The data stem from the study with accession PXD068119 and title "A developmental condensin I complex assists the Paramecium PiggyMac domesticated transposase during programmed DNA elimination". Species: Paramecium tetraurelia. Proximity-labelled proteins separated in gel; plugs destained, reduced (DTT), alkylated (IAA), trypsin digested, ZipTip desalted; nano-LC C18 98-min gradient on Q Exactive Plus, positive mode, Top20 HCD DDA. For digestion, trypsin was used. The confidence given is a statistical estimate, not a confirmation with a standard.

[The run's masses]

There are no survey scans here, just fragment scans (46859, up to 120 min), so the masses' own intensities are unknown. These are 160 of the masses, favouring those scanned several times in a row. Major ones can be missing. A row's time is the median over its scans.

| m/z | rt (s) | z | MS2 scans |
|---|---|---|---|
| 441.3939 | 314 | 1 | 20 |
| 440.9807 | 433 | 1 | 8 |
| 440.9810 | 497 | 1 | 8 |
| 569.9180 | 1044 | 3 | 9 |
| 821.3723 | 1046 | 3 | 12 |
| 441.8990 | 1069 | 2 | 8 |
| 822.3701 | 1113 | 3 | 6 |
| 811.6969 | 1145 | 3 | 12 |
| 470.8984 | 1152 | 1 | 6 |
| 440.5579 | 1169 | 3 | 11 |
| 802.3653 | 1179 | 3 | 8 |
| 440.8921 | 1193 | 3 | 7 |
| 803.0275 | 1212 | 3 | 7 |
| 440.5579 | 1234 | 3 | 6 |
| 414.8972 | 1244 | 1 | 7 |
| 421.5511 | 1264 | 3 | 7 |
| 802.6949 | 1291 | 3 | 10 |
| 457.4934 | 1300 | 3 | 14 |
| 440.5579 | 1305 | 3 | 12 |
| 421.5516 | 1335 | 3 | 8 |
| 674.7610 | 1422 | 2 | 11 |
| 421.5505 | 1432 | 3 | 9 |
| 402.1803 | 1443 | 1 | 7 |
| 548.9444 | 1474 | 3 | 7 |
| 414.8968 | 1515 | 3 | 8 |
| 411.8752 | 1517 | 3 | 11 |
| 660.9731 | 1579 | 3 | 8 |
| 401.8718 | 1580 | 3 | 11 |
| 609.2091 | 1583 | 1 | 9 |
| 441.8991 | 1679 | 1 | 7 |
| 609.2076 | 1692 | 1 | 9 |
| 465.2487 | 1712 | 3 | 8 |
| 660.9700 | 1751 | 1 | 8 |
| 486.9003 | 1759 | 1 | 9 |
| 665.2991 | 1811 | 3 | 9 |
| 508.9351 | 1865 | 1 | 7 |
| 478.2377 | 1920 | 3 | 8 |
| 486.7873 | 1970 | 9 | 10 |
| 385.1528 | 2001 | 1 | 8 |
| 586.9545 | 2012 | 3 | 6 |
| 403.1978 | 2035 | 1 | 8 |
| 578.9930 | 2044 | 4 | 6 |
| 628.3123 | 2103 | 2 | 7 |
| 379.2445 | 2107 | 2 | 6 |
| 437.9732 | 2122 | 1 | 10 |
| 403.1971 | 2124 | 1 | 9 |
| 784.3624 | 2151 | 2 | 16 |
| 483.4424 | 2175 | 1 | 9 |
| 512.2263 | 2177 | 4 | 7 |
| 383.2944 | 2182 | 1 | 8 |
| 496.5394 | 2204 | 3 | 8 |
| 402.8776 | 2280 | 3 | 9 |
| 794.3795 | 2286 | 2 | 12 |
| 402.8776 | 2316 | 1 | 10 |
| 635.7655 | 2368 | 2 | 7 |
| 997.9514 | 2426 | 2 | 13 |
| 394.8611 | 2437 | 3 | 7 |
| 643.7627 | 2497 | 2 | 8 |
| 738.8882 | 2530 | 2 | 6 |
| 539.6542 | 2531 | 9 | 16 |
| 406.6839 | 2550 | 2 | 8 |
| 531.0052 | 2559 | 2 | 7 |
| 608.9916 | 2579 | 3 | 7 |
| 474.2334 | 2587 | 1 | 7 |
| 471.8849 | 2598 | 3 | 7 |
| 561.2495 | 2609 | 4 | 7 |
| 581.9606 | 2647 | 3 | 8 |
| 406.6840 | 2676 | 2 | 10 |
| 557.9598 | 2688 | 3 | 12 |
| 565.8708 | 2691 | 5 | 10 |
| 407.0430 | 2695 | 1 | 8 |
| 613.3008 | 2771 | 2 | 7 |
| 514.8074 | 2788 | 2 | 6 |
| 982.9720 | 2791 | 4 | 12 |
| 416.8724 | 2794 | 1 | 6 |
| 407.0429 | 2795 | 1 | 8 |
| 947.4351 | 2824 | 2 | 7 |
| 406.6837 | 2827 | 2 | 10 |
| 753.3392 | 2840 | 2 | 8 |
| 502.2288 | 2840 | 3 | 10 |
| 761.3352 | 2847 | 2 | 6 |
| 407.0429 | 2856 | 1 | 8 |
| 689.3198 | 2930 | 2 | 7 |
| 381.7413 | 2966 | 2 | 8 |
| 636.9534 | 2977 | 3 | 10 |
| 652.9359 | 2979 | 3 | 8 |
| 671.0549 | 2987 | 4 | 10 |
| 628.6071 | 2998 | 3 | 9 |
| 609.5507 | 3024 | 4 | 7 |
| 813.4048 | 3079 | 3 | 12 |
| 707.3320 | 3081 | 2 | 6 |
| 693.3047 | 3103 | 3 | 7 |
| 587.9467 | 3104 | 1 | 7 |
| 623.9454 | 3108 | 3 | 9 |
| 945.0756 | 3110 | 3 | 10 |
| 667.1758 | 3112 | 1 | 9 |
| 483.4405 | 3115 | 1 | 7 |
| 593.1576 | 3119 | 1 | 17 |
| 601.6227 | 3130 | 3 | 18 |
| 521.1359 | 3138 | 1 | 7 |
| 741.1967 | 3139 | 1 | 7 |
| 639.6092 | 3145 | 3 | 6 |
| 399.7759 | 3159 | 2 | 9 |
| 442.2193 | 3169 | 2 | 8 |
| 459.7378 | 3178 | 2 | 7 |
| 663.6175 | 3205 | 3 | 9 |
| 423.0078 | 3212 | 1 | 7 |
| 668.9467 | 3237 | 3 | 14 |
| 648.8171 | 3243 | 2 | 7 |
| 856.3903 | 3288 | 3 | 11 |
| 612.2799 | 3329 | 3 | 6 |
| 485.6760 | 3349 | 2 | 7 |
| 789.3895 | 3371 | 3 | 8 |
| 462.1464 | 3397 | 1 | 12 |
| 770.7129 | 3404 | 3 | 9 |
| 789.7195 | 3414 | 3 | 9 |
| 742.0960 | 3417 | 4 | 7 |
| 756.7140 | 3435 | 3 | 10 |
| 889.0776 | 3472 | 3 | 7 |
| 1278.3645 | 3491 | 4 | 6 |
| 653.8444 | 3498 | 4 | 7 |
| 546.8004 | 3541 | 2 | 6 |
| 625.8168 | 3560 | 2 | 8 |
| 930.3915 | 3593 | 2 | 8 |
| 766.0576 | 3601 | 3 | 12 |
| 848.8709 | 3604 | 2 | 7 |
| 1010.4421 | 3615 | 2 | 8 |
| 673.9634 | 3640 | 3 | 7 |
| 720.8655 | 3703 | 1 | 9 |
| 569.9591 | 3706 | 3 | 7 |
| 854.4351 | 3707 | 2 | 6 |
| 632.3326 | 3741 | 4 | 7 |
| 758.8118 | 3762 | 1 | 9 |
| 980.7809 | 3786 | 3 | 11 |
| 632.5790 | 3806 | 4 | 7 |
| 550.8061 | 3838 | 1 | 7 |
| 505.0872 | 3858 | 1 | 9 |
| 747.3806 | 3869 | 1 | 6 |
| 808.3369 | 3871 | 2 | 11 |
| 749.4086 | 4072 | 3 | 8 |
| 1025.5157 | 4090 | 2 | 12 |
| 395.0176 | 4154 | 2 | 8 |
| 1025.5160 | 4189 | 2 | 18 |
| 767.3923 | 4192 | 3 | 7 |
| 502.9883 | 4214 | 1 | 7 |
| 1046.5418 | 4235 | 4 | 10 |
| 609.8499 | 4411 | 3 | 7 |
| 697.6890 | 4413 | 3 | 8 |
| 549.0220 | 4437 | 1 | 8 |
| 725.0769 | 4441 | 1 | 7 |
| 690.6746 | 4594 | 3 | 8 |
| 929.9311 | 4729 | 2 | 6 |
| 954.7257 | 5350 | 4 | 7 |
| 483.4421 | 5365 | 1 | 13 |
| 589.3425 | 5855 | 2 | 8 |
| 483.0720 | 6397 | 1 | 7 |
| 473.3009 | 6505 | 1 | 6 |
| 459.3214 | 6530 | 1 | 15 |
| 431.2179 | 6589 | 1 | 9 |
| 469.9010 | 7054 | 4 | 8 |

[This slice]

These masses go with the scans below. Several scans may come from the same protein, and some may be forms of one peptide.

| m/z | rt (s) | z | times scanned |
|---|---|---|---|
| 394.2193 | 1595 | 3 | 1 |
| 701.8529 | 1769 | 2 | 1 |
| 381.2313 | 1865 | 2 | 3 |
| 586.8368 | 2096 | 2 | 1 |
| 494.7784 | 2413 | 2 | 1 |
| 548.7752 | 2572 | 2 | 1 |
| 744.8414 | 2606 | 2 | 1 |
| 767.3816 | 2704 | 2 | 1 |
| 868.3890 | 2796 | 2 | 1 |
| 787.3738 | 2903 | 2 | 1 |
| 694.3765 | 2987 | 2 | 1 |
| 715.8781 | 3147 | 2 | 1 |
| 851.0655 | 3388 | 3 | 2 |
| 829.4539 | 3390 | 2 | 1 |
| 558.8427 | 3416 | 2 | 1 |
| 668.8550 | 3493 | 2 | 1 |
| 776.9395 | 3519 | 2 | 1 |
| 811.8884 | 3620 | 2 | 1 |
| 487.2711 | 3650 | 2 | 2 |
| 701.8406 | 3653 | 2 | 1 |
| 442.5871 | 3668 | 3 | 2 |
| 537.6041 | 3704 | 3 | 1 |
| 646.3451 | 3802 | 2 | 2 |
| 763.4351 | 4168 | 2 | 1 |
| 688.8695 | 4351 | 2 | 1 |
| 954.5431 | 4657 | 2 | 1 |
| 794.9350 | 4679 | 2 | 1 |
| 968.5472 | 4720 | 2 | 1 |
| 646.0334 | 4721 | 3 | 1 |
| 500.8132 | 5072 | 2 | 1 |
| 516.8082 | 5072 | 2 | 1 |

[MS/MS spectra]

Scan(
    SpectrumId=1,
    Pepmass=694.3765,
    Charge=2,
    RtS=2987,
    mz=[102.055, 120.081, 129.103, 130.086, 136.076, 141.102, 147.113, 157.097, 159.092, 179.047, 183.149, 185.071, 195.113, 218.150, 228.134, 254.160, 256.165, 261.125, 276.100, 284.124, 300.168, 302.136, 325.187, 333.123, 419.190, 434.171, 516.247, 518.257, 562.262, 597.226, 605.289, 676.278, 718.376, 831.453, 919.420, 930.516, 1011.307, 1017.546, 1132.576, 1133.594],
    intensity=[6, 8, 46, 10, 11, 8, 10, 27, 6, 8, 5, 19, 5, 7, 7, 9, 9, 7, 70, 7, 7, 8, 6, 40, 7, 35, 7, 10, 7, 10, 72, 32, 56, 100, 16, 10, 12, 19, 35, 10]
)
Peaks accounted for:
| m/z | ion |
|---|---|
| 102.055 | imm. E |
| 129.103 | a_2 |
| 130.086 | y_1-NH3 |
| 147.113 | y_1 |
| 157.097 | b_2 |
| 256.165 | b_3 |
| 284.124 | VDS-H2O internal |
| 302.136 | VDS internal |
| 518.257 | y_4 |
| 605.289 | y_5 |
| 718.376 | y_6 |
| 831.453 | y_7 |
| 930.516 | y_8 |
| 1017.546 | y_9 |
| 1132.576 | y_10 |
What it could be:
  GVVDSVLISENQK (very strong)
Protein: DNA-directed RNA polymerase subunit beta (GSPATT00010750001, A0CUT2)

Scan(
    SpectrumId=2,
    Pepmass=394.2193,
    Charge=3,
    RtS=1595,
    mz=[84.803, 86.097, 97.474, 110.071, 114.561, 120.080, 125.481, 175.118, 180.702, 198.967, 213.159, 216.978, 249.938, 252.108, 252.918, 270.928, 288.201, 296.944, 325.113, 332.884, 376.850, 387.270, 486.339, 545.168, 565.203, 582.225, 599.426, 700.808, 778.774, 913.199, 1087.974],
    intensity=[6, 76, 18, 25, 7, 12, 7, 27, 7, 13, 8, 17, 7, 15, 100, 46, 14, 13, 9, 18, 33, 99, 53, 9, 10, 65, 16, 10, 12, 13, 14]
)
Peaks accounted for:
| m/z | ion |
|---|---|
| 86.097 | imm. L/I |
| 110.071 | imm. H |
| 175.118 | y_1 |
| 213.159 | IV internal |
| 252.108 | b_2 |
| 288.201 | y_2 |
| 387.270 | y_3 |
| 486.339 | y_4 |
| 565.203 | b_5-NH3 |
| 582.225 | b_5 |
| 599.426 | y_5 |
What it could be:
  HNNTDIVVIR (very strong)
Protein: Isopropylmalate dehydrogenase-like domain-containing protein (GSPATT00013309001, A0D476)

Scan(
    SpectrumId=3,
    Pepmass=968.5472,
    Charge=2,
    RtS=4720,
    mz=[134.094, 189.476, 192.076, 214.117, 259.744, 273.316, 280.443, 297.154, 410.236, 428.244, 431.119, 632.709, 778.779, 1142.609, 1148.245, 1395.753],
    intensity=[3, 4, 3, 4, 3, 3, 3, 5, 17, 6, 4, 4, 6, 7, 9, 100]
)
Peaks accounted for:
| m/z | ion |
|---|---|
| 214.117 | b_2 |
| 297.154 | b_3-H2O |
| 410.236 | b_4-H2O |
| 428.244 | b_4 |
| 1142.609 | y_11 |
| 1395.753 | y_14 |
What it could be:
  NVTLIPGVGIGPEITNSVR (weak)
Protein: Isopropylmalate dehydrogenase-like domain-containing protein (GSPATT00013309001, A0D476), if the peptide is right

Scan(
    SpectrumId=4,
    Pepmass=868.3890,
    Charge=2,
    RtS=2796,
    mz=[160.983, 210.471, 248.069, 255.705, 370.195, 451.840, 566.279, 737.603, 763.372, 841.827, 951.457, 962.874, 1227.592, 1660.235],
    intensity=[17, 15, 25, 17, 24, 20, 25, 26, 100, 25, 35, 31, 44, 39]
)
Peaks accounted for:
| m/z | ion |
|---|---|
| 248.069 | b_2 |
| 763.372 | y_6 |
| 951.457 | y_8 |
| 1227.592 | y_10 |
What it could be:
  SC(cam)NFYLSTPNQNYK (strong)
Protein: Mini antigen (GSPATT00025141001, A0EAU0)

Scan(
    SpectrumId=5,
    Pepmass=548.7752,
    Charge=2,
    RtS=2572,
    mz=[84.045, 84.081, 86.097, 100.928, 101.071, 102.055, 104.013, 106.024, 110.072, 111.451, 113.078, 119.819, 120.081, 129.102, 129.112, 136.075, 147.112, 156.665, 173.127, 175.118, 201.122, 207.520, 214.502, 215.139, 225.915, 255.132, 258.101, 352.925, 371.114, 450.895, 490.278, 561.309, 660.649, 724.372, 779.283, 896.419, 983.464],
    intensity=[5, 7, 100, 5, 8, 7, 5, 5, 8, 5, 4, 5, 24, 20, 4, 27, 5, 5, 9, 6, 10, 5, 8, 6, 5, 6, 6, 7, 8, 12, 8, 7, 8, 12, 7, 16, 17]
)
Peaks accounted for:
| m/z | ion |
|---|---|
| 86.097 | imm. L/I |
| 120.081 | imm. F |
| 129.112 | imm. R |
| 136.075 | imm. Y |
| 173.127 | a_2 |
| 175.118 | y_1 |
| 201.122 | b_2 |
| 490.278 | y_4 |
| 561.309 | y_5 |
| 724.372 | y_6 |
| 896.419 | y_8 |
| 983.464 | y_9 |
What it could be:
  ISGDYAAPFR (very strong)
Protein: MHD domain-containing protein (GSPATT00029492001, A0BJZ5)

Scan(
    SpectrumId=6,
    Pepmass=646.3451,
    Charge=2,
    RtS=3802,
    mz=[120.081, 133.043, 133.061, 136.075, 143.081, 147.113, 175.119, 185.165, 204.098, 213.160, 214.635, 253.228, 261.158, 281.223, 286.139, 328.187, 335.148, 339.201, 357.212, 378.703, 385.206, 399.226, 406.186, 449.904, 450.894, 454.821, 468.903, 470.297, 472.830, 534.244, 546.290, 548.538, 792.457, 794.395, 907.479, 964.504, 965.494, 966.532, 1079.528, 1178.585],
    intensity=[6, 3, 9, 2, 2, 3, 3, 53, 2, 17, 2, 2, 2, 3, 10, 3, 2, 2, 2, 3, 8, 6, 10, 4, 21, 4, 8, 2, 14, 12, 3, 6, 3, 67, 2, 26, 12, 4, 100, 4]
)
Peaks accounted for:
| m/z | ion |
|---|---|
| 120.081 | imm. F |
| 133.043 | imm. C(cam) |
| 175.119 | y_1 |
| 185.165 | a_2 |
| 213.160 | b_2 |
| 261.158 | LF internal |
| 286.139 | DGL internal |
| 328.187 | b_3 |
| 335.148 | y_2 |
| 357.212 | a_4 |
| 385.206 | b_4 |
| 406.186 | y_3 |
| 534.244 | y_4 |
| 794.395 | y_6 |
| 907.479 | y_7 |
| 964.504 | y_8 |
| 1079.528 | y_9 |
| 1178.585 | y_10 |
What it could be:
  LVDGLFLQAC(cam)R (very strong)
Protein: Isopropylmalate dehydrogenase-like domain-containing protein (GSPATT00013309001, A0D476)

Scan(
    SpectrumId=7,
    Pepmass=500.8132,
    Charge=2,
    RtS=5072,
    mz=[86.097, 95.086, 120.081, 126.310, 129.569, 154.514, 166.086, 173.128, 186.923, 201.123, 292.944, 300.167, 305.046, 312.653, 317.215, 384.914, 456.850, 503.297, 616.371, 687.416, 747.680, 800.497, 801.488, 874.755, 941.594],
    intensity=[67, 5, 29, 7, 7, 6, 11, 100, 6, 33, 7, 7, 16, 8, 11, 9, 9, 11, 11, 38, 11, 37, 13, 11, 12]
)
Peaks accounted for:
| m/z | ion |
|---|---|
| 86.097 | imm. L/I |
| 173.128 | a_2 |
| 201.123 | b_2 |
| 300.167 | LW internal |
| 317.215 | y_3 |
| 503.297 | y_4 |
| 616.371 | y_5 |
| 687.416 | y_6 |
| 800.497 | y_7 |
What it could be:
  SLLALWLGK (very strong)
Protein: 40S ribosomal protein S23 (GSPATT00000332001, A0BBI0)

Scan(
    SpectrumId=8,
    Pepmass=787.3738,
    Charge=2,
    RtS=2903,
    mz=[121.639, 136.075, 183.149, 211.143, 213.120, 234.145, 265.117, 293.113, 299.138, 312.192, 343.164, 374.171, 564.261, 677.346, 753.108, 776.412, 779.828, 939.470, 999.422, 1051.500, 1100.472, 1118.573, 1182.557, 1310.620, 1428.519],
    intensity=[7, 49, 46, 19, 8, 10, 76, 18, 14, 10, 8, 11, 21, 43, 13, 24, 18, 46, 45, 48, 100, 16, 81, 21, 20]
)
Peaks accounted for:
| m/z | ion |
|---|---|
| 136.075 | imm. Y |
| 234.145 | y_2 |
| 265.117 | a_2 |
| 293.113 | b_2 |
| 374.171 | b_3-H2O |
| 564.261 | y_5 |
| 677.346 | y_6 |
| 776.412 | y_7 |
| 939.470 | y_8 |
| 1182.557 | y_10 |
What it could be:
  EYVDQYVLNSESK (very strong)
Protein: RAP domain-containing protein (GSPATT00013473001, A0D4Q9)

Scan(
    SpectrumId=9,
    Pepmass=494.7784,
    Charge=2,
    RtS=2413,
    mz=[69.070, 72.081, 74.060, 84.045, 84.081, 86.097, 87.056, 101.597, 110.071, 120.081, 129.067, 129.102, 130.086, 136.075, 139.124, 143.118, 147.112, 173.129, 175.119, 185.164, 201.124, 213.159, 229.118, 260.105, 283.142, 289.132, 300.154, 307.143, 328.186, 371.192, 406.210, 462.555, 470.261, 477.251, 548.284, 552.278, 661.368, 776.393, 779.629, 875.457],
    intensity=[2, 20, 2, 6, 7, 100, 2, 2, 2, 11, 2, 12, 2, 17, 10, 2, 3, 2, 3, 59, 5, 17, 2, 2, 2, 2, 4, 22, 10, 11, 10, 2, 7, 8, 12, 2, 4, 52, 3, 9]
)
Peaks accounted for:
| m/z | ion |
|---|---|
| 72.081 | imm. V |
| 84.081 | imm. K-NH3 |
| 86.097 | imm. L/I |
| 129.102 | y_1-H2O |
| 130.086 | y_1-NH3 |
| 147.112 | y_1 |
| 185.164 | a_2 |
| 201.124 | DI-CO internal |
| 213.159 | b_2 |
| 229.118 | DI internal |
| 260.105 | VC(cam) internal |
| 289.132 | y_2-H2O |
| 300.154 | DIA internal |
| 307.143 | y_2 |
| 328.186 | b_3 |
| 371.192 | DIAA internal |
| 406.210 | y_3 |
| 477.251 | y_4 |
| 548.284 | y_5 |
| 661.368 | y_6 |
| 776.393 | y_7 |
| 875.457 | y_8 |
What it could be:
  IVDIAAVC(cam)K (very strong)
Protein: cystathionine gamma-lyase (GSPATT00029327001, A0BJI2)

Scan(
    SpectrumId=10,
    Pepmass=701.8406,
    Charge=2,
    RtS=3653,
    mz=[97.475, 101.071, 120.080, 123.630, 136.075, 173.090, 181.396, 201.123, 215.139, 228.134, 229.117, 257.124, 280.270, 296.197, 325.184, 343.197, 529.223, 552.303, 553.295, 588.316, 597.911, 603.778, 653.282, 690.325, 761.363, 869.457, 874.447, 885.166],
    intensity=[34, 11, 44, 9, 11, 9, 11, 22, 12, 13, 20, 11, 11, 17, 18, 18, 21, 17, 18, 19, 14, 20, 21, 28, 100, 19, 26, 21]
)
Peaks accounted for:
| m/z | ion |
|---|---|
| 201.123 | a_2 |
| 229.117 | b_2 |
| 343.197 | LATG internal |
| 529.223 | b_5 |
| 690.325 | y_6 |
| 761.363 | y_7 |
| 874.447 | y_8 |
What it could be:
  DIDNALATGNWGR (strong)
Protein: DNA-directed RNA polymerase subunit beta (GSPATT00010750001, A0CUT2)

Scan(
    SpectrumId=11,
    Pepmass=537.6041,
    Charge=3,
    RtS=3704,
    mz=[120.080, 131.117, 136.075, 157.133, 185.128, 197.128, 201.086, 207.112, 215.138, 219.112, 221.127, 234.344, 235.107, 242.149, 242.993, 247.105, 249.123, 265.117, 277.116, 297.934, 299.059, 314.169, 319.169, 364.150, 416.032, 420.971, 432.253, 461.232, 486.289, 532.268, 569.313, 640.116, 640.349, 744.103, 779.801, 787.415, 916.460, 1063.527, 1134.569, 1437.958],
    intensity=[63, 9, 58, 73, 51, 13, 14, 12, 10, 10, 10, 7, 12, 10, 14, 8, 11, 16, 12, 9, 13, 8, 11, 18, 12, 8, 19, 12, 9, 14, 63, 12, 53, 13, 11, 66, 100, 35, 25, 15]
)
Peaks accounted for:
| m/z | ion |
|---|---|
| 120.080 | imm. F |
| 136.075 | imm. Y |
| 157.133 | a_2 |
| 185.128 | b_2 |
| 201.086 | AE internal |
| 207.112 | YA-CO internal |
| 219.112 | AF internal |
| 235.107 | YA internal |
| 249.123 | FE-CO internal |
| 277.116 | FE internal |
| 314.169 | b_3 |
| 319.169 | y_3 |
| 364.150 | AEY internal |
| 432.253 | y_4 |
| 532.268 | y_9++ |
| 569.313 | y_5 |
| 640.349 | y_6 |
| 787.415 | y_7 |
| 916.460 | y_8 |
| 1063.527 | y_9 |
| 1134.569 | y_10 |
What it could be:
  IAEYAFEFAHLSGR (very strong)
Protein: Isopropylmalate dehydrogenase-like domain-containing protein (GSPATT00013309001, A0D476)

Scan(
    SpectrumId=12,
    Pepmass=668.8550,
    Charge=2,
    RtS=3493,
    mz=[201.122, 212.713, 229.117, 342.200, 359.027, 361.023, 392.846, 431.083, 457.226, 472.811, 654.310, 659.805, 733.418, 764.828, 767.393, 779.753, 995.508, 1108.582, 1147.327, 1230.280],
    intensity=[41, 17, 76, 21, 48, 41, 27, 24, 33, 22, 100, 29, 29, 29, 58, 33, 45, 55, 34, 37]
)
Peaks accounted for:
| m/z | ion |
|---|---|
| 201.122 | a_2 |
| 229.117 | b_2 |
| 342.200 | b_3 |
| 457.226 | b_4 |
| 654.310 | y_6 |
| 767.393 | y_7 |
| 995.508 | y_9 |
| 1108.582 | y_10 |
What it could be:
  EVIDLITASM(ox)TK (strong)
Protein: Bromo domain-containing protein (GSPATT00002944001, A0DY59)

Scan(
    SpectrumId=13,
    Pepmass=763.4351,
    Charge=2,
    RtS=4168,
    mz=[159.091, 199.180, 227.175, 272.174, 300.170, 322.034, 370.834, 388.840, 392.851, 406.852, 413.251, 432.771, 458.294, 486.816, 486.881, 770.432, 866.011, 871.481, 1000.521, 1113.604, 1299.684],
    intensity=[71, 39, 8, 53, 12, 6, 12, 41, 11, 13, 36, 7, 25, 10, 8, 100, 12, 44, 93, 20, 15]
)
Peaks accounted for:
| m/z | ion |
|---|---|
| 159.091 | imm. W |
| 199.180 | a_2 |
| 227.175 | b_2 |
| 272.174 | IW-CO internal |
| 300.170 | IW internal |
| 413.251 | b_3 |
| 458.294 | y_4 |
| 770.432 | y_7 |
| 871.481 | y_8 |
| 1000.521 | y_9 |
| 1113.604 | y_10 |
| 1299.684 | y_11 |
What it could be:
  LIWIETPTNPTLK (weak)
  IIWIETPTNPTLK (very weak)
These differ only by I and L, which have the same mass.
Protein: cystathionine gamma-lyase (GSPATT00029327001, A0BJI2)

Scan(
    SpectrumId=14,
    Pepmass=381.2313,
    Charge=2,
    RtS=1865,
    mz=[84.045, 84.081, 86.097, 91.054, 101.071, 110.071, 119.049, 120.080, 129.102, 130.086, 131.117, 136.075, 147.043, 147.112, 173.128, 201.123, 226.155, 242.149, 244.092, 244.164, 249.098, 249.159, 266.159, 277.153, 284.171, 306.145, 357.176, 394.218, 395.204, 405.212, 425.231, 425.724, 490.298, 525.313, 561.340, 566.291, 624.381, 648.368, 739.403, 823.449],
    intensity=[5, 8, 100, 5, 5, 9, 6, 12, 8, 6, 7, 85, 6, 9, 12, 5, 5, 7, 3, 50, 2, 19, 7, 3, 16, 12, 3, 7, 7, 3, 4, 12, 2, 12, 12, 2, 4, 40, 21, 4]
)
Peaks accounted for:
| m/z | ion |
|---|---|
| 84.081 | imm. K-NH3 |
| 86.097 | imm. L/I |
| 120.080 | imm. F |
| 129.102 | y_1-H2O |
| 130.086 | y_1-NH3 |
| 147.112 | y_1 |
| 173.128 | a_2 |
| 201.123 | b_2 |
| 226.155 | y_2-H2O |
| 244.164 | y_2 |
| 306.145 | SAF internal |
| 405.212 | SAFV internal |
| 490.298 | y_4 |
| 561.340 | y_5 |
| 648.368 | y_6 |
What it could be:
  ISAFVPK (very strong)
Protein: 40S ribosomal protein S23 (GSPATT00000332001, A0BBI0)

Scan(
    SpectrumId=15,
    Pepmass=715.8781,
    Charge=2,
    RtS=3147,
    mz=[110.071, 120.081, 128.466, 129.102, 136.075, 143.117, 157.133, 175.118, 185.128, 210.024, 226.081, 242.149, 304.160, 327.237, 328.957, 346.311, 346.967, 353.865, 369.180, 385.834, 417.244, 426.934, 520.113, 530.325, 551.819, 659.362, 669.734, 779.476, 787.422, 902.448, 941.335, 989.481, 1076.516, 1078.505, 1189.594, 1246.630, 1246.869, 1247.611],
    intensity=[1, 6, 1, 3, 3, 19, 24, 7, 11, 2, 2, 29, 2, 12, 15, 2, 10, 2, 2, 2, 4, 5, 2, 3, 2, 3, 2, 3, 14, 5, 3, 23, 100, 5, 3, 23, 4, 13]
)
Peaks accounted for:
| m/z | ion |
|---|---|
| 157.133 | a_2 |
| 175.118 | y_1 |
| 185.128 | b_2 |
| 242.149 | b_3 |
| 304.160 | y_2 |
| 417.244 | y_3 |
| 530.325 | y_4 |
| 659.362 | y_5 |
| 787.422 | y_6 |
| 902.448 | y_7 |
| 989.481 | y_8 |
| 1076.516 | y_9 |
| 1189.594 | y_10 |
| 1246.630 | y_11 |
What it could be:
  ALGISSDQEILER (very strong)
Protein: DNA-directed RNA polymerase subunit beta (GSPATT00010750001, A0CUT2)

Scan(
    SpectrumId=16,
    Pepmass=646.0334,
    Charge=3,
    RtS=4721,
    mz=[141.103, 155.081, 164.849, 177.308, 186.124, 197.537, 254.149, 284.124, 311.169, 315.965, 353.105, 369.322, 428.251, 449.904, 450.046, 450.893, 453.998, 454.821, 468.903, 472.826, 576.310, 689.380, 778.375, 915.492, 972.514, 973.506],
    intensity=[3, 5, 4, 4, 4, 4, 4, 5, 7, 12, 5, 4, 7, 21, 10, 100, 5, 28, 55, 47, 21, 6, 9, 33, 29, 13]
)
Peaks accounted for:
| m/z | ion |
|---|---|
| 186.124 | a_2 |
| 254.149 | PGV internal |
| 284.124 | GPE internal |
| 428.251 | b_4 |
| 576.310 | y_5 |
| 915.492 | y_8 |
| 972.514 | y_9 |
What it could be:
  NVTLIPGVGIGPEITNSVR (strong)
Protein: Isopropylmalate dehydrogenase-like domain-containing protein (GSPATT00013309001, A0D476)

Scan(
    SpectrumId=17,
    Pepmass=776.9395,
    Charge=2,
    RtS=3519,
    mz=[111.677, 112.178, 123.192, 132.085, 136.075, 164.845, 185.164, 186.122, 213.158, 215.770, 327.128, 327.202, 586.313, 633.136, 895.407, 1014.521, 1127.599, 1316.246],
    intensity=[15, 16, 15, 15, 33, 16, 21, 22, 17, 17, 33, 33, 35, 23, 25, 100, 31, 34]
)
Peaks accounted for:
| m/z | ion |
|---|---|
| 185.164 | a_2 |
| 213.158 | b_2 |
| 327.128 | PND internal |
| 327.202 | b_3 |
| 586.313 | y_5 |
| 1014.521 | y_9 |
| 1127.599 | y_10 |
What it could be:
  VLNVINSNLPNDIK (strong)
Protein: Pseudouridine synthase I TruA alpha/beta domain-containing protein (GSPATT00023995001, A0E7K0)

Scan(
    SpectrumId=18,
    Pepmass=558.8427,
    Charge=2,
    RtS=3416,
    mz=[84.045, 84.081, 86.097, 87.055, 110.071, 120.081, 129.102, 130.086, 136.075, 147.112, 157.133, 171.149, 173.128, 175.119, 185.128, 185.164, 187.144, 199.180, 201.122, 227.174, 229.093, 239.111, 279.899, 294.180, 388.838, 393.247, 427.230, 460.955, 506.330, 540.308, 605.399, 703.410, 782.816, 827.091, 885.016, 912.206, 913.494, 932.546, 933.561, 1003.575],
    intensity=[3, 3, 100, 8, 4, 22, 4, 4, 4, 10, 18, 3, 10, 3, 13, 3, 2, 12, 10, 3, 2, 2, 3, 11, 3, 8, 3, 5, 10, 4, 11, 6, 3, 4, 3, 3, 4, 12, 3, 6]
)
Peaks accounted for:
| m/z | ion |
|---|---|
| 84.081 | imm. K-NH3 |
| 86.097 | imm. L/I |
| 87.055 | imm. N |
| 120.081 | imm. F |
| 129.102 | y_1-H2O |
| 130.086 | y_1-NH3 |
| 147.112 | y_1 |
| 157.133 | a_2 |
| 185.128 | b_2 |
| 229.093 | NN internal |
| 294.180 | y_2 |
| 393.247 | y_3 |
| 427.230 | NNVV internal |
| 506.330 | y_4 |
| 605.399 | y_5 |
| 932.546 | y_8 |
What it could be:
  IANNVVLVFK (very strong)
Protein: DNA-directed RNA polymerase subunit beta (GSPATT00010750001, A0CUT2)

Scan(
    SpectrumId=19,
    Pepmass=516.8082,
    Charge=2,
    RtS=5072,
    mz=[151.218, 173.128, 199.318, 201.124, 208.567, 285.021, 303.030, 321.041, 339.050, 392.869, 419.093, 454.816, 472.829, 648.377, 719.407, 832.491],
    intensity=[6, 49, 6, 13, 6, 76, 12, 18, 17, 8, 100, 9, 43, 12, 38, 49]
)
Peaks accounted for:
| m/z | ion |
|---|---|
| 173.128 | a_2 |
| 201.124 | b_2 |
| 648.377 | y_5 |
| 719.407 | y_6 |
| 832.491 | y_7 |
What it could be:
  SLLALW(diox)LGK (very weak)
Protein: 40S ribosomal protein S23 (GSPATT00000332001, A0BBI0), if the peptide is right

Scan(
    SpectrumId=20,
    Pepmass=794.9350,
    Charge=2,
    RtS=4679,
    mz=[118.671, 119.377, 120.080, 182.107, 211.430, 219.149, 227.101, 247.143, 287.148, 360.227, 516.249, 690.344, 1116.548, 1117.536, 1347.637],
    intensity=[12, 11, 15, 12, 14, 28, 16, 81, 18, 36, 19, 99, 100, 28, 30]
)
Peaks accounted for:
| m/z | ion |
|---|---|
| 120.080 | imm. F |
| 219.149 | a_2 |
| 227.101 | PE internal |
| 247.143 | b_2 |
| 360.227 | b_3 |
| 690.344 | y_6 |
| 1116.548 | y_10 |
What it could be:
  FVLLPESIPYPEGK (strong)
Protein: Iron-binding zinc finger CDGSH type domain-containing protein (GSPATT00027528001, A0EIQ8)

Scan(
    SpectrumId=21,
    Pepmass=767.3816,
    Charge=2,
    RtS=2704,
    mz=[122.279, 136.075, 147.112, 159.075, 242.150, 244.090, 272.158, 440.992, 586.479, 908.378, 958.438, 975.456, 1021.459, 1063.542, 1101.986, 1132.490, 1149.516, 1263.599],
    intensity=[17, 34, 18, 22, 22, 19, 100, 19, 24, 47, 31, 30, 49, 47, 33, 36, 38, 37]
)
Peaks accounted for:
| m/z | ion |
|---|---|
| 147.112 | y_1 |
| 159.075 | b_2 |
| 242.150 | LQ internal |
| 244.090 | QD internal |
| 272.158 | b_3 |
| 908.378 | y_7 |
| 1021.459 | y_8 |
| 1132.490 | y_9-NH3 |
| 1149.516 | y_9 |
What it could be:
  SALLQLC(cam)EQQDTK (very strong)
Protein: RAP domain-containing protein (GSPATT00013473001, A0D4Q9)

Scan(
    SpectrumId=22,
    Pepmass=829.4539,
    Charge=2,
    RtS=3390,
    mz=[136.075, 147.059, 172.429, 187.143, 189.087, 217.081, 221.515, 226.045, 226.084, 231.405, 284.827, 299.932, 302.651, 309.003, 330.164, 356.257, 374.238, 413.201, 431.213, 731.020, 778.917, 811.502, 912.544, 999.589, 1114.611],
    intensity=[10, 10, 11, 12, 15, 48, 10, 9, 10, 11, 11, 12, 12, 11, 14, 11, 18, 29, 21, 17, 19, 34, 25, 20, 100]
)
Peaks accounted for:
| m/z | ion |
|---|---|
| 189.087 | a_2 |
| 217.081 | b_2 |
| 330.164 | b_3 |
| 374.238 | y_3 |
| 413.201 | b_4-H2O |
| 431.213 | b_4 |
| 811.502 | y_7 |
| 912.544 | y_8 |
| 999.589 | y_9 |
| 1114.611 | y_10 |
What it could be:
  SELTIDSTPQIVVQK (very strong)
Protein: FAM192A/Fyv6 N-terminal domain-containing protein (GSPATT00028415001, A0BFR3)

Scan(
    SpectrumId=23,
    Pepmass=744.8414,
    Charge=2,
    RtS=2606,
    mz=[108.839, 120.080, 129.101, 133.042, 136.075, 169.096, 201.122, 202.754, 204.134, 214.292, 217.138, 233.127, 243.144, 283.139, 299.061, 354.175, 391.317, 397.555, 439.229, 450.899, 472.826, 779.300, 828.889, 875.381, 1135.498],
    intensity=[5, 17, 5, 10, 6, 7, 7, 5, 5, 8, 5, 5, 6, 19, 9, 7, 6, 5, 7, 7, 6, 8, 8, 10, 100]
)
Peaks accounted for:
| m/z | ion |
|---|---|
| 120.080 | imm. F |
| 136.075 | imm. Y |
| 169.096 | b_2 |
| 283.139 | PGQ internal |
| 354.175 | b_4 |
| 439.229 | y_3 |
| 875.381 | y_7 |
| 1135.498 | y_9 |
What it could be:
  APGQPYSSFDYTR (strong)
Protein: cystathionine gamma-lyase (GSPATT00029327001, A0BJI2)

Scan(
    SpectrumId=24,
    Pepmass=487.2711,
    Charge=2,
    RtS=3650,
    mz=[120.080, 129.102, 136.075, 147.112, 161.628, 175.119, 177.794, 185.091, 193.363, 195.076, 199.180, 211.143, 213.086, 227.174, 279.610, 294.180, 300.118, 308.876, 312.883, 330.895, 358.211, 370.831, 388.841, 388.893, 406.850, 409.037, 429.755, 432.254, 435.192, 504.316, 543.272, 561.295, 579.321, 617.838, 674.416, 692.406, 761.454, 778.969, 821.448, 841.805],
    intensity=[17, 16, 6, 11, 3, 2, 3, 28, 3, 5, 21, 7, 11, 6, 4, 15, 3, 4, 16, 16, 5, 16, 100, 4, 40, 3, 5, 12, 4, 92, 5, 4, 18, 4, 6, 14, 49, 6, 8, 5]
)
Peaks accounted for:
| m/z | ion |
|---|---|
| 120.080 | imm. F |
| 129.102 | y_1-H2O |
| 147.112 | y_1 |
| 185.091 | a_2 |
| 195.076 | b_2-H2O |
| 211.143 | IP internal |
| 213.086 | b_2 |
| 294.180 | y_2 |
| 300.118 | b_3 |
| 358.211 | PLF internal |
| 429.755 | y_8++ |
| 504.316 | y_4 |
| 674.416 | y_6 |
| 761.454 | y_7 |
What it could be:
  DPSGIPLFK (very strong)
Protein: RAP domain-containing protein (GSPATT00013473001, A0D4Q9)
Probable second peptide in the scan: LIIGDKEIFGISR (3+, m/z 487.62): y_1 175.119, b_2 227.174, y_4 432.254, y_5 579.321, y_6 692.406, y_7 821.448

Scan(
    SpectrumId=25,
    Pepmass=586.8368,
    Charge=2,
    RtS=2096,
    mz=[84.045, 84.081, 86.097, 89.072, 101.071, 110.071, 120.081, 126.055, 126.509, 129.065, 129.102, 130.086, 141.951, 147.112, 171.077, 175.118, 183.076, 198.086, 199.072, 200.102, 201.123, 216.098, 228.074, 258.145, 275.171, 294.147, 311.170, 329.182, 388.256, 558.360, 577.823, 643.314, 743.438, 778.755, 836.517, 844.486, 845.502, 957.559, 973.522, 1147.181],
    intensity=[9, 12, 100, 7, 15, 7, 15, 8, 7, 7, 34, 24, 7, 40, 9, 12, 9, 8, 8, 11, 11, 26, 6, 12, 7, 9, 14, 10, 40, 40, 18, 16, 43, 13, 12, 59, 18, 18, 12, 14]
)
Peaks accounted for:
| m/z | ion |
|---|---|
| 84.045 | imm. Q-NH3 |
| 84.081 | imm. K-NH3 |
| 86.097 | imm. L/I |
| 101.071 | a_1 |
| 129.102 | y_1-H2O |
| 130.086 | y_1-NH3 |
| 147.112 | y_1 |
| 198.086 | b_2-H2O |
| 199.072 | b_2-NH3 |
| 201.123 | SL internal |
| 216.098 | b_2 |
| 258.145 | y_2-NH3 |
| 275.171 | y_2 |
| 311.170 | b_3-H2O |
| 329.182 | b_3 |
| 388.256 | y_3 |
| 558.360 | y_5 |
| 577.823 | precursor-H2O++ |
| 743.438 | y_7 |
| 844.486 | y_8 |
What it could be:
  QSLTGQGILQK (very strong)
Protein: RAP domain-containing protein (GSPATT00013473001, A0D4Q9)

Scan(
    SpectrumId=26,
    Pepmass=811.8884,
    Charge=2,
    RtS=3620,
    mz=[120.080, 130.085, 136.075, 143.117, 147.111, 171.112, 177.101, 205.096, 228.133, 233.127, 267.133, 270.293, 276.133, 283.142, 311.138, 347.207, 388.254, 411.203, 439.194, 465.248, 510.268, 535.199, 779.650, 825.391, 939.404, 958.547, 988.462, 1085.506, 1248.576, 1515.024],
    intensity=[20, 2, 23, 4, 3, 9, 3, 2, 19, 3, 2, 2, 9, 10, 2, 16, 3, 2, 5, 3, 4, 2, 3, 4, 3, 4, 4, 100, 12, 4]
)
Peaks accounted for:
| m/z | ion |
|---|---|
| 120.080 | imm. F |
| 130.085 | y_1-NH3 |
| 136.075 | imm. Y |
| 143.117 | a_2 |
| 147.111 | y_1 |
| 171.112 | b_2 |
| 177.101 | GF-CO internal |
| 205.096 | GF internal |
| 228.133 | b_3 |
| 276.133 | AGF internal |
| 283.142 | FY-CO internal |
| 311.138 | FY internal |
| 388.254 | y_3 |
| 439.194 | AGFY internal |
| 535.199 | PYNC(cam) internal |
| 825.391 | y_6 |
| 988.462 | y_7 |
| 1085.506 | y_8 |
| 1248.576 | y_9 |
What it could be:
  VAGFYPYNC(cam)YLQK (very strong)
Protein: Iron-binding zinc finger CDGSH type domain-containing protein (GSPATT00027528001, A0EIQ8)

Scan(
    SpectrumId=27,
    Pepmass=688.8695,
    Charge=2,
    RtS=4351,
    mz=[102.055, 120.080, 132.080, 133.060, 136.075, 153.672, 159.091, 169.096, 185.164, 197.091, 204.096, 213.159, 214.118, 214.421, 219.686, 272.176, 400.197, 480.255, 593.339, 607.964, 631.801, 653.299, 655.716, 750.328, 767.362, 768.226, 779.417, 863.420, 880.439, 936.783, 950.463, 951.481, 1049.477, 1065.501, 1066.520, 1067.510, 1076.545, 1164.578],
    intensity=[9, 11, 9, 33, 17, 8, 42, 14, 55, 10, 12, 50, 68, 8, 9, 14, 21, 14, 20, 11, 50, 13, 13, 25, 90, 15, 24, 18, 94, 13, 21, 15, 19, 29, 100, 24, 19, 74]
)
Peaks accounted for:
| m/z | ion |
|---|---|
| 120.080 | imm. F |
| 159.091 | imm. W |
| 185.164 | a_2 |
| 213.159 | b_2 |
| 480.255 | y_4 |
| 593.339 | y_5 |
| 767.362 | b_7-NH3 |
| 779.417 | y_6 |
| 1065.501 | y_9 |
| 1164.578 | y_10 |
What it could be:
  VLVDGNWIGFTR (strong)
Protein: DNA-directed RNA polymerase subunit beta (GSPATT00010750001, A0CUT2)

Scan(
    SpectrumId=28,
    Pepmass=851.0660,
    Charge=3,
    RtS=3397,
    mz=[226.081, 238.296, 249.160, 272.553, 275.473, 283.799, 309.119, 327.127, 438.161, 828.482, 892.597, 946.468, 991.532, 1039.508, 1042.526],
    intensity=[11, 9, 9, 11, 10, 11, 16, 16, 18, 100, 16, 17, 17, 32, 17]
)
Peaks accounted for:
| m/z | ion |
|---|---|
| 226.081 | b_2-H2O |
| 327.127 | b_3-H2O |
| 828.482 | y_8 |
| 946.468 | y_17++ |
| 991.532 | y_9 |
| 1039.508 | y_19++ |
What it could be:
  ENTEGEYSGVEHEVYPGVVESIK (weak)
Protein: Isopropylmalate dehydrogenase-like domain-containing protein (GSPATT00013309001, A0D476), if the peptide is right

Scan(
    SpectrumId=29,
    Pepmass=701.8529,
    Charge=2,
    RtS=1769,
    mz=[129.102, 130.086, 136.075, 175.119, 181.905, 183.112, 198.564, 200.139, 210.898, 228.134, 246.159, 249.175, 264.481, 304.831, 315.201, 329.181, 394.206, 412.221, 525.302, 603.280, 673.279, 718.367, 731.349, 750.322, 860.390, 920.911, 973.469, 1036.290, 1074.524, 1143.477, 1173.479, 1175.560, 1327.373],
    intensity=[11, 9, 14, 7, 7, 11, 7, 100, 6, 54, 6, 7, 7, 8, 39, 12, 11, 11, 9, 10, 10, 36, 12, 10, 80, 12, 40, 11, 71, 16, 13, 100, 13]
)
Peaks accounted for:
| m/z | ion |
|---|---|
| 129.102 | y_1-H2O |
| 130.086 | y_1-NH3 |
| 200.139 | a_2 |
| 228.134 | b_2 |
| 315.201 | y_3 |
| 329.181 | b_3 |
| 412.221 | b_4-H2O |
| 525.302 | b_5-H2O |
| 603.280 | y_5 |
| 731.349 | y_6 |
| 860.390 | y_7 |
| 973.469 | y_8 |
| 1074.524 | y_9 |
| 1175.560 | y_10 |
What it could be:
  NLTTIEQC(cam)QPAK (very strong)
Protein: Mini antigen (GSPATT00025141001, A0EAU0)

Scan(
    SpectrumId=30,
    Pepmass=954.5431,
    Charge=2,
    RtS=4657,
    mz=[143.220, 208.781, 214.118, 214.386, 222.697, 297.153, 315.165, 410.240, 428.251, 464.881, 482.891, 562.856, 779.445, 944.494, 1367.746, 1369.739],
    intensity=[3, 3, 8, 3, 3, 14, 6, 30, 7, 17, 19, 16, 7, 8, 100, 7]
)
Peaks accounted for:
| m/z | ion |
|---|---|
| 214.118 | b_2 |
| 297.153 | b_3-H2O |
| 315.165 | b_3 |
| 410.240 | b_4-H2O |
| 428.251 | b_4 |
| 944.494 | y_9 |
| 1367.746 | y_14 |
What it could be:
  NVTLIPGVGIGPEITNSVK (strong)
Protein: a variant or close relative of Isopropylmalate dehydrogenase-like domain-containing protein (GSPATT00013309001, A0D476)

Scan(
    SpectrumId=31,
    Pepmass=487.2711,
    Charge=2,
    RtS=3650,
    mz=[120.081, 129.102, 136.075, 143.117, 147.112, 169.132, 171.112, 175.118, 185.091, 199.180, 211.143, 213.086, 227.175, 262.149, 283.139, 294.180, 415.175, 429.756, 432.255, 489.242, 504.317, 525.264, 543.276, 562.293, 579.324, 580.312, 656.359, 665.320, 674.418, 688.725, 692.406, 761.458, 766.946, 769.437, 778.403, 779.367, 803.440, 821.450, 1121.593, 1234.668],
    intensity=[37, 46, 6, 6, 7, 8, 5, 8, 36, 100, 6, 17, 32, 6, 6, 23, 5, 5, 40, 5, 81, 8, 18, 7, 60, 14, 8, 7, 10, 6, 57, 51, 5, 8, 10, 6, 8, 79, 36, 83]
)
The same precursor as scan 24 and at about the same time. The peaks in common include that scan's b_2, y_1, y_2, y_4, y_6, y_7 and y_8++.
Peaks accounted for:
| m/z | ion |
|---|---|
| 120.081 | imm. F |
| 129.102 | y_1-H2O |
| 147.112 | y_1 |
| 185.091 | a_2 |
| 213.086 | b_2 |
| 294.180 | y_2 |
| 429.756 | y_8++ |
| 504.317 | y_4 |
| 674.418 | y_6 |
| 761.458 | y_7 |
What it could be:
  DPSGIPLFK (very strong)
Protein: RAP domain-containing protein (GSPATT00013473001, A0D4Q9)
Probable second peptide in the scan: LIIGDKEIFGISR (3+, m/z 487.62): y_1 175.118, b_2 227.175, y_2 262.149, y_4 432.255, y_5 579.324, y_6 692.406, b_7 769.437, y_7 821.450, y_10 1121.593, y_11 1234.668

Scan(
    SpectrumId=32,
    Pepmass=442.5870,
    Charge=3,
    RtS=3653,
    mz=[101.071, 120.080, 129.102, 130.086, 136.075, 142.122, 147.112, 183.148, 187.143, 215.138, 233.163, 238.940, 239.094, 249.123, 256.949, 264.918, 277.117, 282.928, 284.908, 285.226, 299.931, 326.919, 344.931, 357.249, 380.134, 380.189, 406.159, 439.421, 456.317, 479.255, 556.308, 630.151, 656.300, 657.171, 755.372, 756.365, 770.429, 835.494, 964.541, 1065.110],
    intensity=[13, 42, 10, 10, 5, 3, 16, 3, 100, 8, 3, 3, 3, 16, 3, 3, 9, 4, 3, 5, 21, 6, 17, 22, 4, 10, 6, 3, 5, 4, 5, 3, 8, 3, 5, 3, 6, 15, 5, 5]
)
Peaks accounted for:
| m/z | ion |
|---|---|
| 120.080 | imm. F |
| 129.102 | y_1-H2O |
| 130.086 | y_1-NH3 |
| 147.112 | y_1 |
| 187.143 | a_2 |
| 215.138 | b_2 |
| 249.123 | FE-CO internal |
| 277.117 | FE internal |
| 357.249 | y_3 |
| 380.189 | ELH internal |
| 406.159 | FEE internal |
| 456.317 | y_4 |
| 556.308 | y_9++ |
| 835.494 | y_7 |
| 964.541 | y_8 |
What it could be:
  TIFEELHVPIK (very strong)
Protein: Isopropylmalate dehydrogenase-like domain-containing protein (GSPATT00013309001, A0D476)

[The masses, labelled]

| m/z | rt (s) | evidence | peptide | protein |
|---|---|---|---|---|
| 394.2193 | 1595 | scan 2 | HNNTDIVVIR | Isopropylmalate dehydrogenase-like domain-containing protein (A0D476) |
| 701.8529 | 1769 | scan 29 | NLTTIEQC(cam)QPAK | Mini antigen (A0EAU0) |
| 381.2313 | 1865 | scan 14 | ISAFVPK | 40S ribosomal protein S23 (A0BBI0) |
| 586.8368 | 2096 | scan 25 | QSLTGQGILQK | RAP domain-containing protein (A0D4Q9) |
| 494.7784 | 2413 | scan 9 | IVDIAAVC(cam)K | cystathionine gamma-lyase (A0BJI2) |
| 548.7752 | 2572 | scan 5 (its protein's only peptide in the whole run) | ISGDYAAPFR | MHD domain-containing protein (A0BJZ5) (rests on one peptide) |
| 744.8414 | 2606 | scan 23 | APGQPYSSFDYTR | cystathionine gamma-lyase (A0BJI2) |
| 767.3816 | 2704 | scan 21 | SALLQLC(cam)EQQDTK | RAP domain-containing protein (A0D4Q9) |
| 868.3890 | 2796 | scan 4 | SC(cam)NFYLSTPNQNYK | Mini antigen (A0EAU0) |
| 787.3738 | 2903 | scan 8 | EYVDQYVLNSESK | RAP domain-containing protein (A0D4Q9) |
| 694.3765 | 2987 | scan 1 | GVVDSVLISENQK | DNA-directed RNA polymerase subunit beta (A0CUT2) |
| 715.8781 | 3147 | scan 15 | ALGISSDQEILER | DNA-directed RNA polymerase subunit beta (A0CUT2) |
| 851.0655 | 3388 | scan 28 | ENTEGEYSGVEHEVYPGVVESIK (uncertain) | Isopropylmalate dehydrogenase-like domain-containing protein (A0D476), if the peptide is right |
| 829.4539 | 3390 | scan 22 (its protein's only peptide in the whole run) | SELTIDSTPQIVVQK | FAM192A/Fyv6 N-terminal domain-containing protein (A0BFR3) (rests on one peptide) |
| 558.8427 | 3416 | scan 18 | IANNVVLVFK | DNA-directed RNA polymerase subunit beta (A0CUT2) |
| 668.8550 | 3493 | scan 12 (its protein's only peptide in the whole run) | EVIDLITASM(ox)TK | Bromo domain-containing protein (A0DY59) (rests on one peptide) |
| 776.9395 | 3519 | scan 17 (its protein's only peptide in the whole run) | VLNVINSNLPNDIK | Pseudouridine synthase I TruA alpha/beta domain-containing protein (A0E7K0) (rests on one peptide) |
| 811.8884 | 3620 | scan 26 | VAGFYPYNC(cam)YLQK | Iron-binding zinc finger CDGSH type domain-containing protein (A0EIQ8) |
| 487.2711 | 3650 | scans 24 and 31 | DPSGIPLFK | RAP domain-containing protein (A0D4Q9) |
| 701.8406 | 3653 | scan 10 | DIDNALATGNWGR | DNA-directed RNA polymerase subunit beta (A0CUT2) |
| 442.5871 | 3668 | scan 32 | TIFEELHVPIK | Isopropylmalate dehydrogenase-like domain-containing protein (A0D476) |
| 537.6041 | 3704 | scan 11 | IAEYAFEFAHLSGR | Isopropylmalate dehydrogenase-like domain-containing protein (A0D476) |
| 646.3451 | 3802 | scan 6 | LVDGLFLQAC(cam)R | Isopropylmalate dehydrogenase-like domain-containing protein (A0D476) |
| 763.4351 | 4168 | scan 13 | LIWIETPTNPTLK (I or L uncertain) | cystathionine gamma-lyase (A0BJI2) |
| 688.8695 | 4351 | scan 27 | VLVDGNWIGFTR | DNA-directed RNA polymerase subunit beta (A0CUT2) |
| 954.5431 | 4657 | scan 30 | NVTLIPGVGIGPEITNSVK | a variant or close relative of Isopropylmalate dehydrogenase-like domain-containing protein (A0D476) |
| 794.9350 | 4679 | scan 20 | FVLLPESIPYPEGK | Iron-binding zinc finger CDGSH type domain-containing protein (A0EIQ8) |
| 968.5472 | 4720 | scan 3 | NVTLIPGVGIGPEITNSVR (uncertain) | Isopropylmalate dehydrogenase-like domain-containing protein (A0D476), if the peptide is right |
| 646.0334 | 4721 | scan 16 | NVTLIPGVGIGPEITNSVR | Isopropylmalate dehydrogenase-like domain-containing protein (A0D476) |
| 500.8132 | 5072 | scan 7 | SLLALWLGK | 40S ribosomal protein S23 (A0BBI0) |
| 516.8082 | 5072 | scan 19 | SLLALW(diox)LGK (only a guess) | 40S ribosomal protein S23 (A0BBI0), if the peptide is right |

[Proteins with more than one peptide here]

- Scans 1, 10, 15, 18 and 27: 5 peptides of DNA-directed RNA polymerase subunit beta (GSPATT00010750001, A0CUT2). These scans cover residues 220-229, 288-300, 474-486, 608-619 and 932-944 of its 1214 residues.
- Scans 2, 6, 11, 16, 30 and 32: 6 peptides of Isopropylmalate dehydrogenase-like domain-containing protein (GSPATT00013309001, A0D476) or of its close relatives. Scans 3 and 28 may belong here too.
- Scans 4 and 29: 2 peptides of Mini antigen (GSPATT00025141001, A0EAU0). These scans cover residues 131-142 and 691-704 of its 767 residues.
- Scans 7 and 14: 2 peptides of 40S ribosomal protein S23 (GSPATT00000332001, A0BBI0). These scans cover residues 82-88 and 130-138 of its 141 residues. Scan 19 may belong here too.
- Scans 8, 21, 24, 25 and 31: 4 peptides of RAP domain-containing protein (GSPATT00013473001, A0D4Q9). These scans cover residues 377-389, 483-495, 527-535 and 986-996 of its 1082 residues.
- Scans 9, 13 and 23: 3 peptides of cystathionine gamma-lyase (GSPATT00029327001, A0BJI2). These scans cover residues 50-62 and 154-175 of its 398 residues.
- Scans 20 and 26: 2 peptides of Iron-binding zinc finger CDGSH type domain-containing protein (GSPATT00027528001, A0EIQ8). These scans cover residues 58-71 and 80-92 of its 188 residues.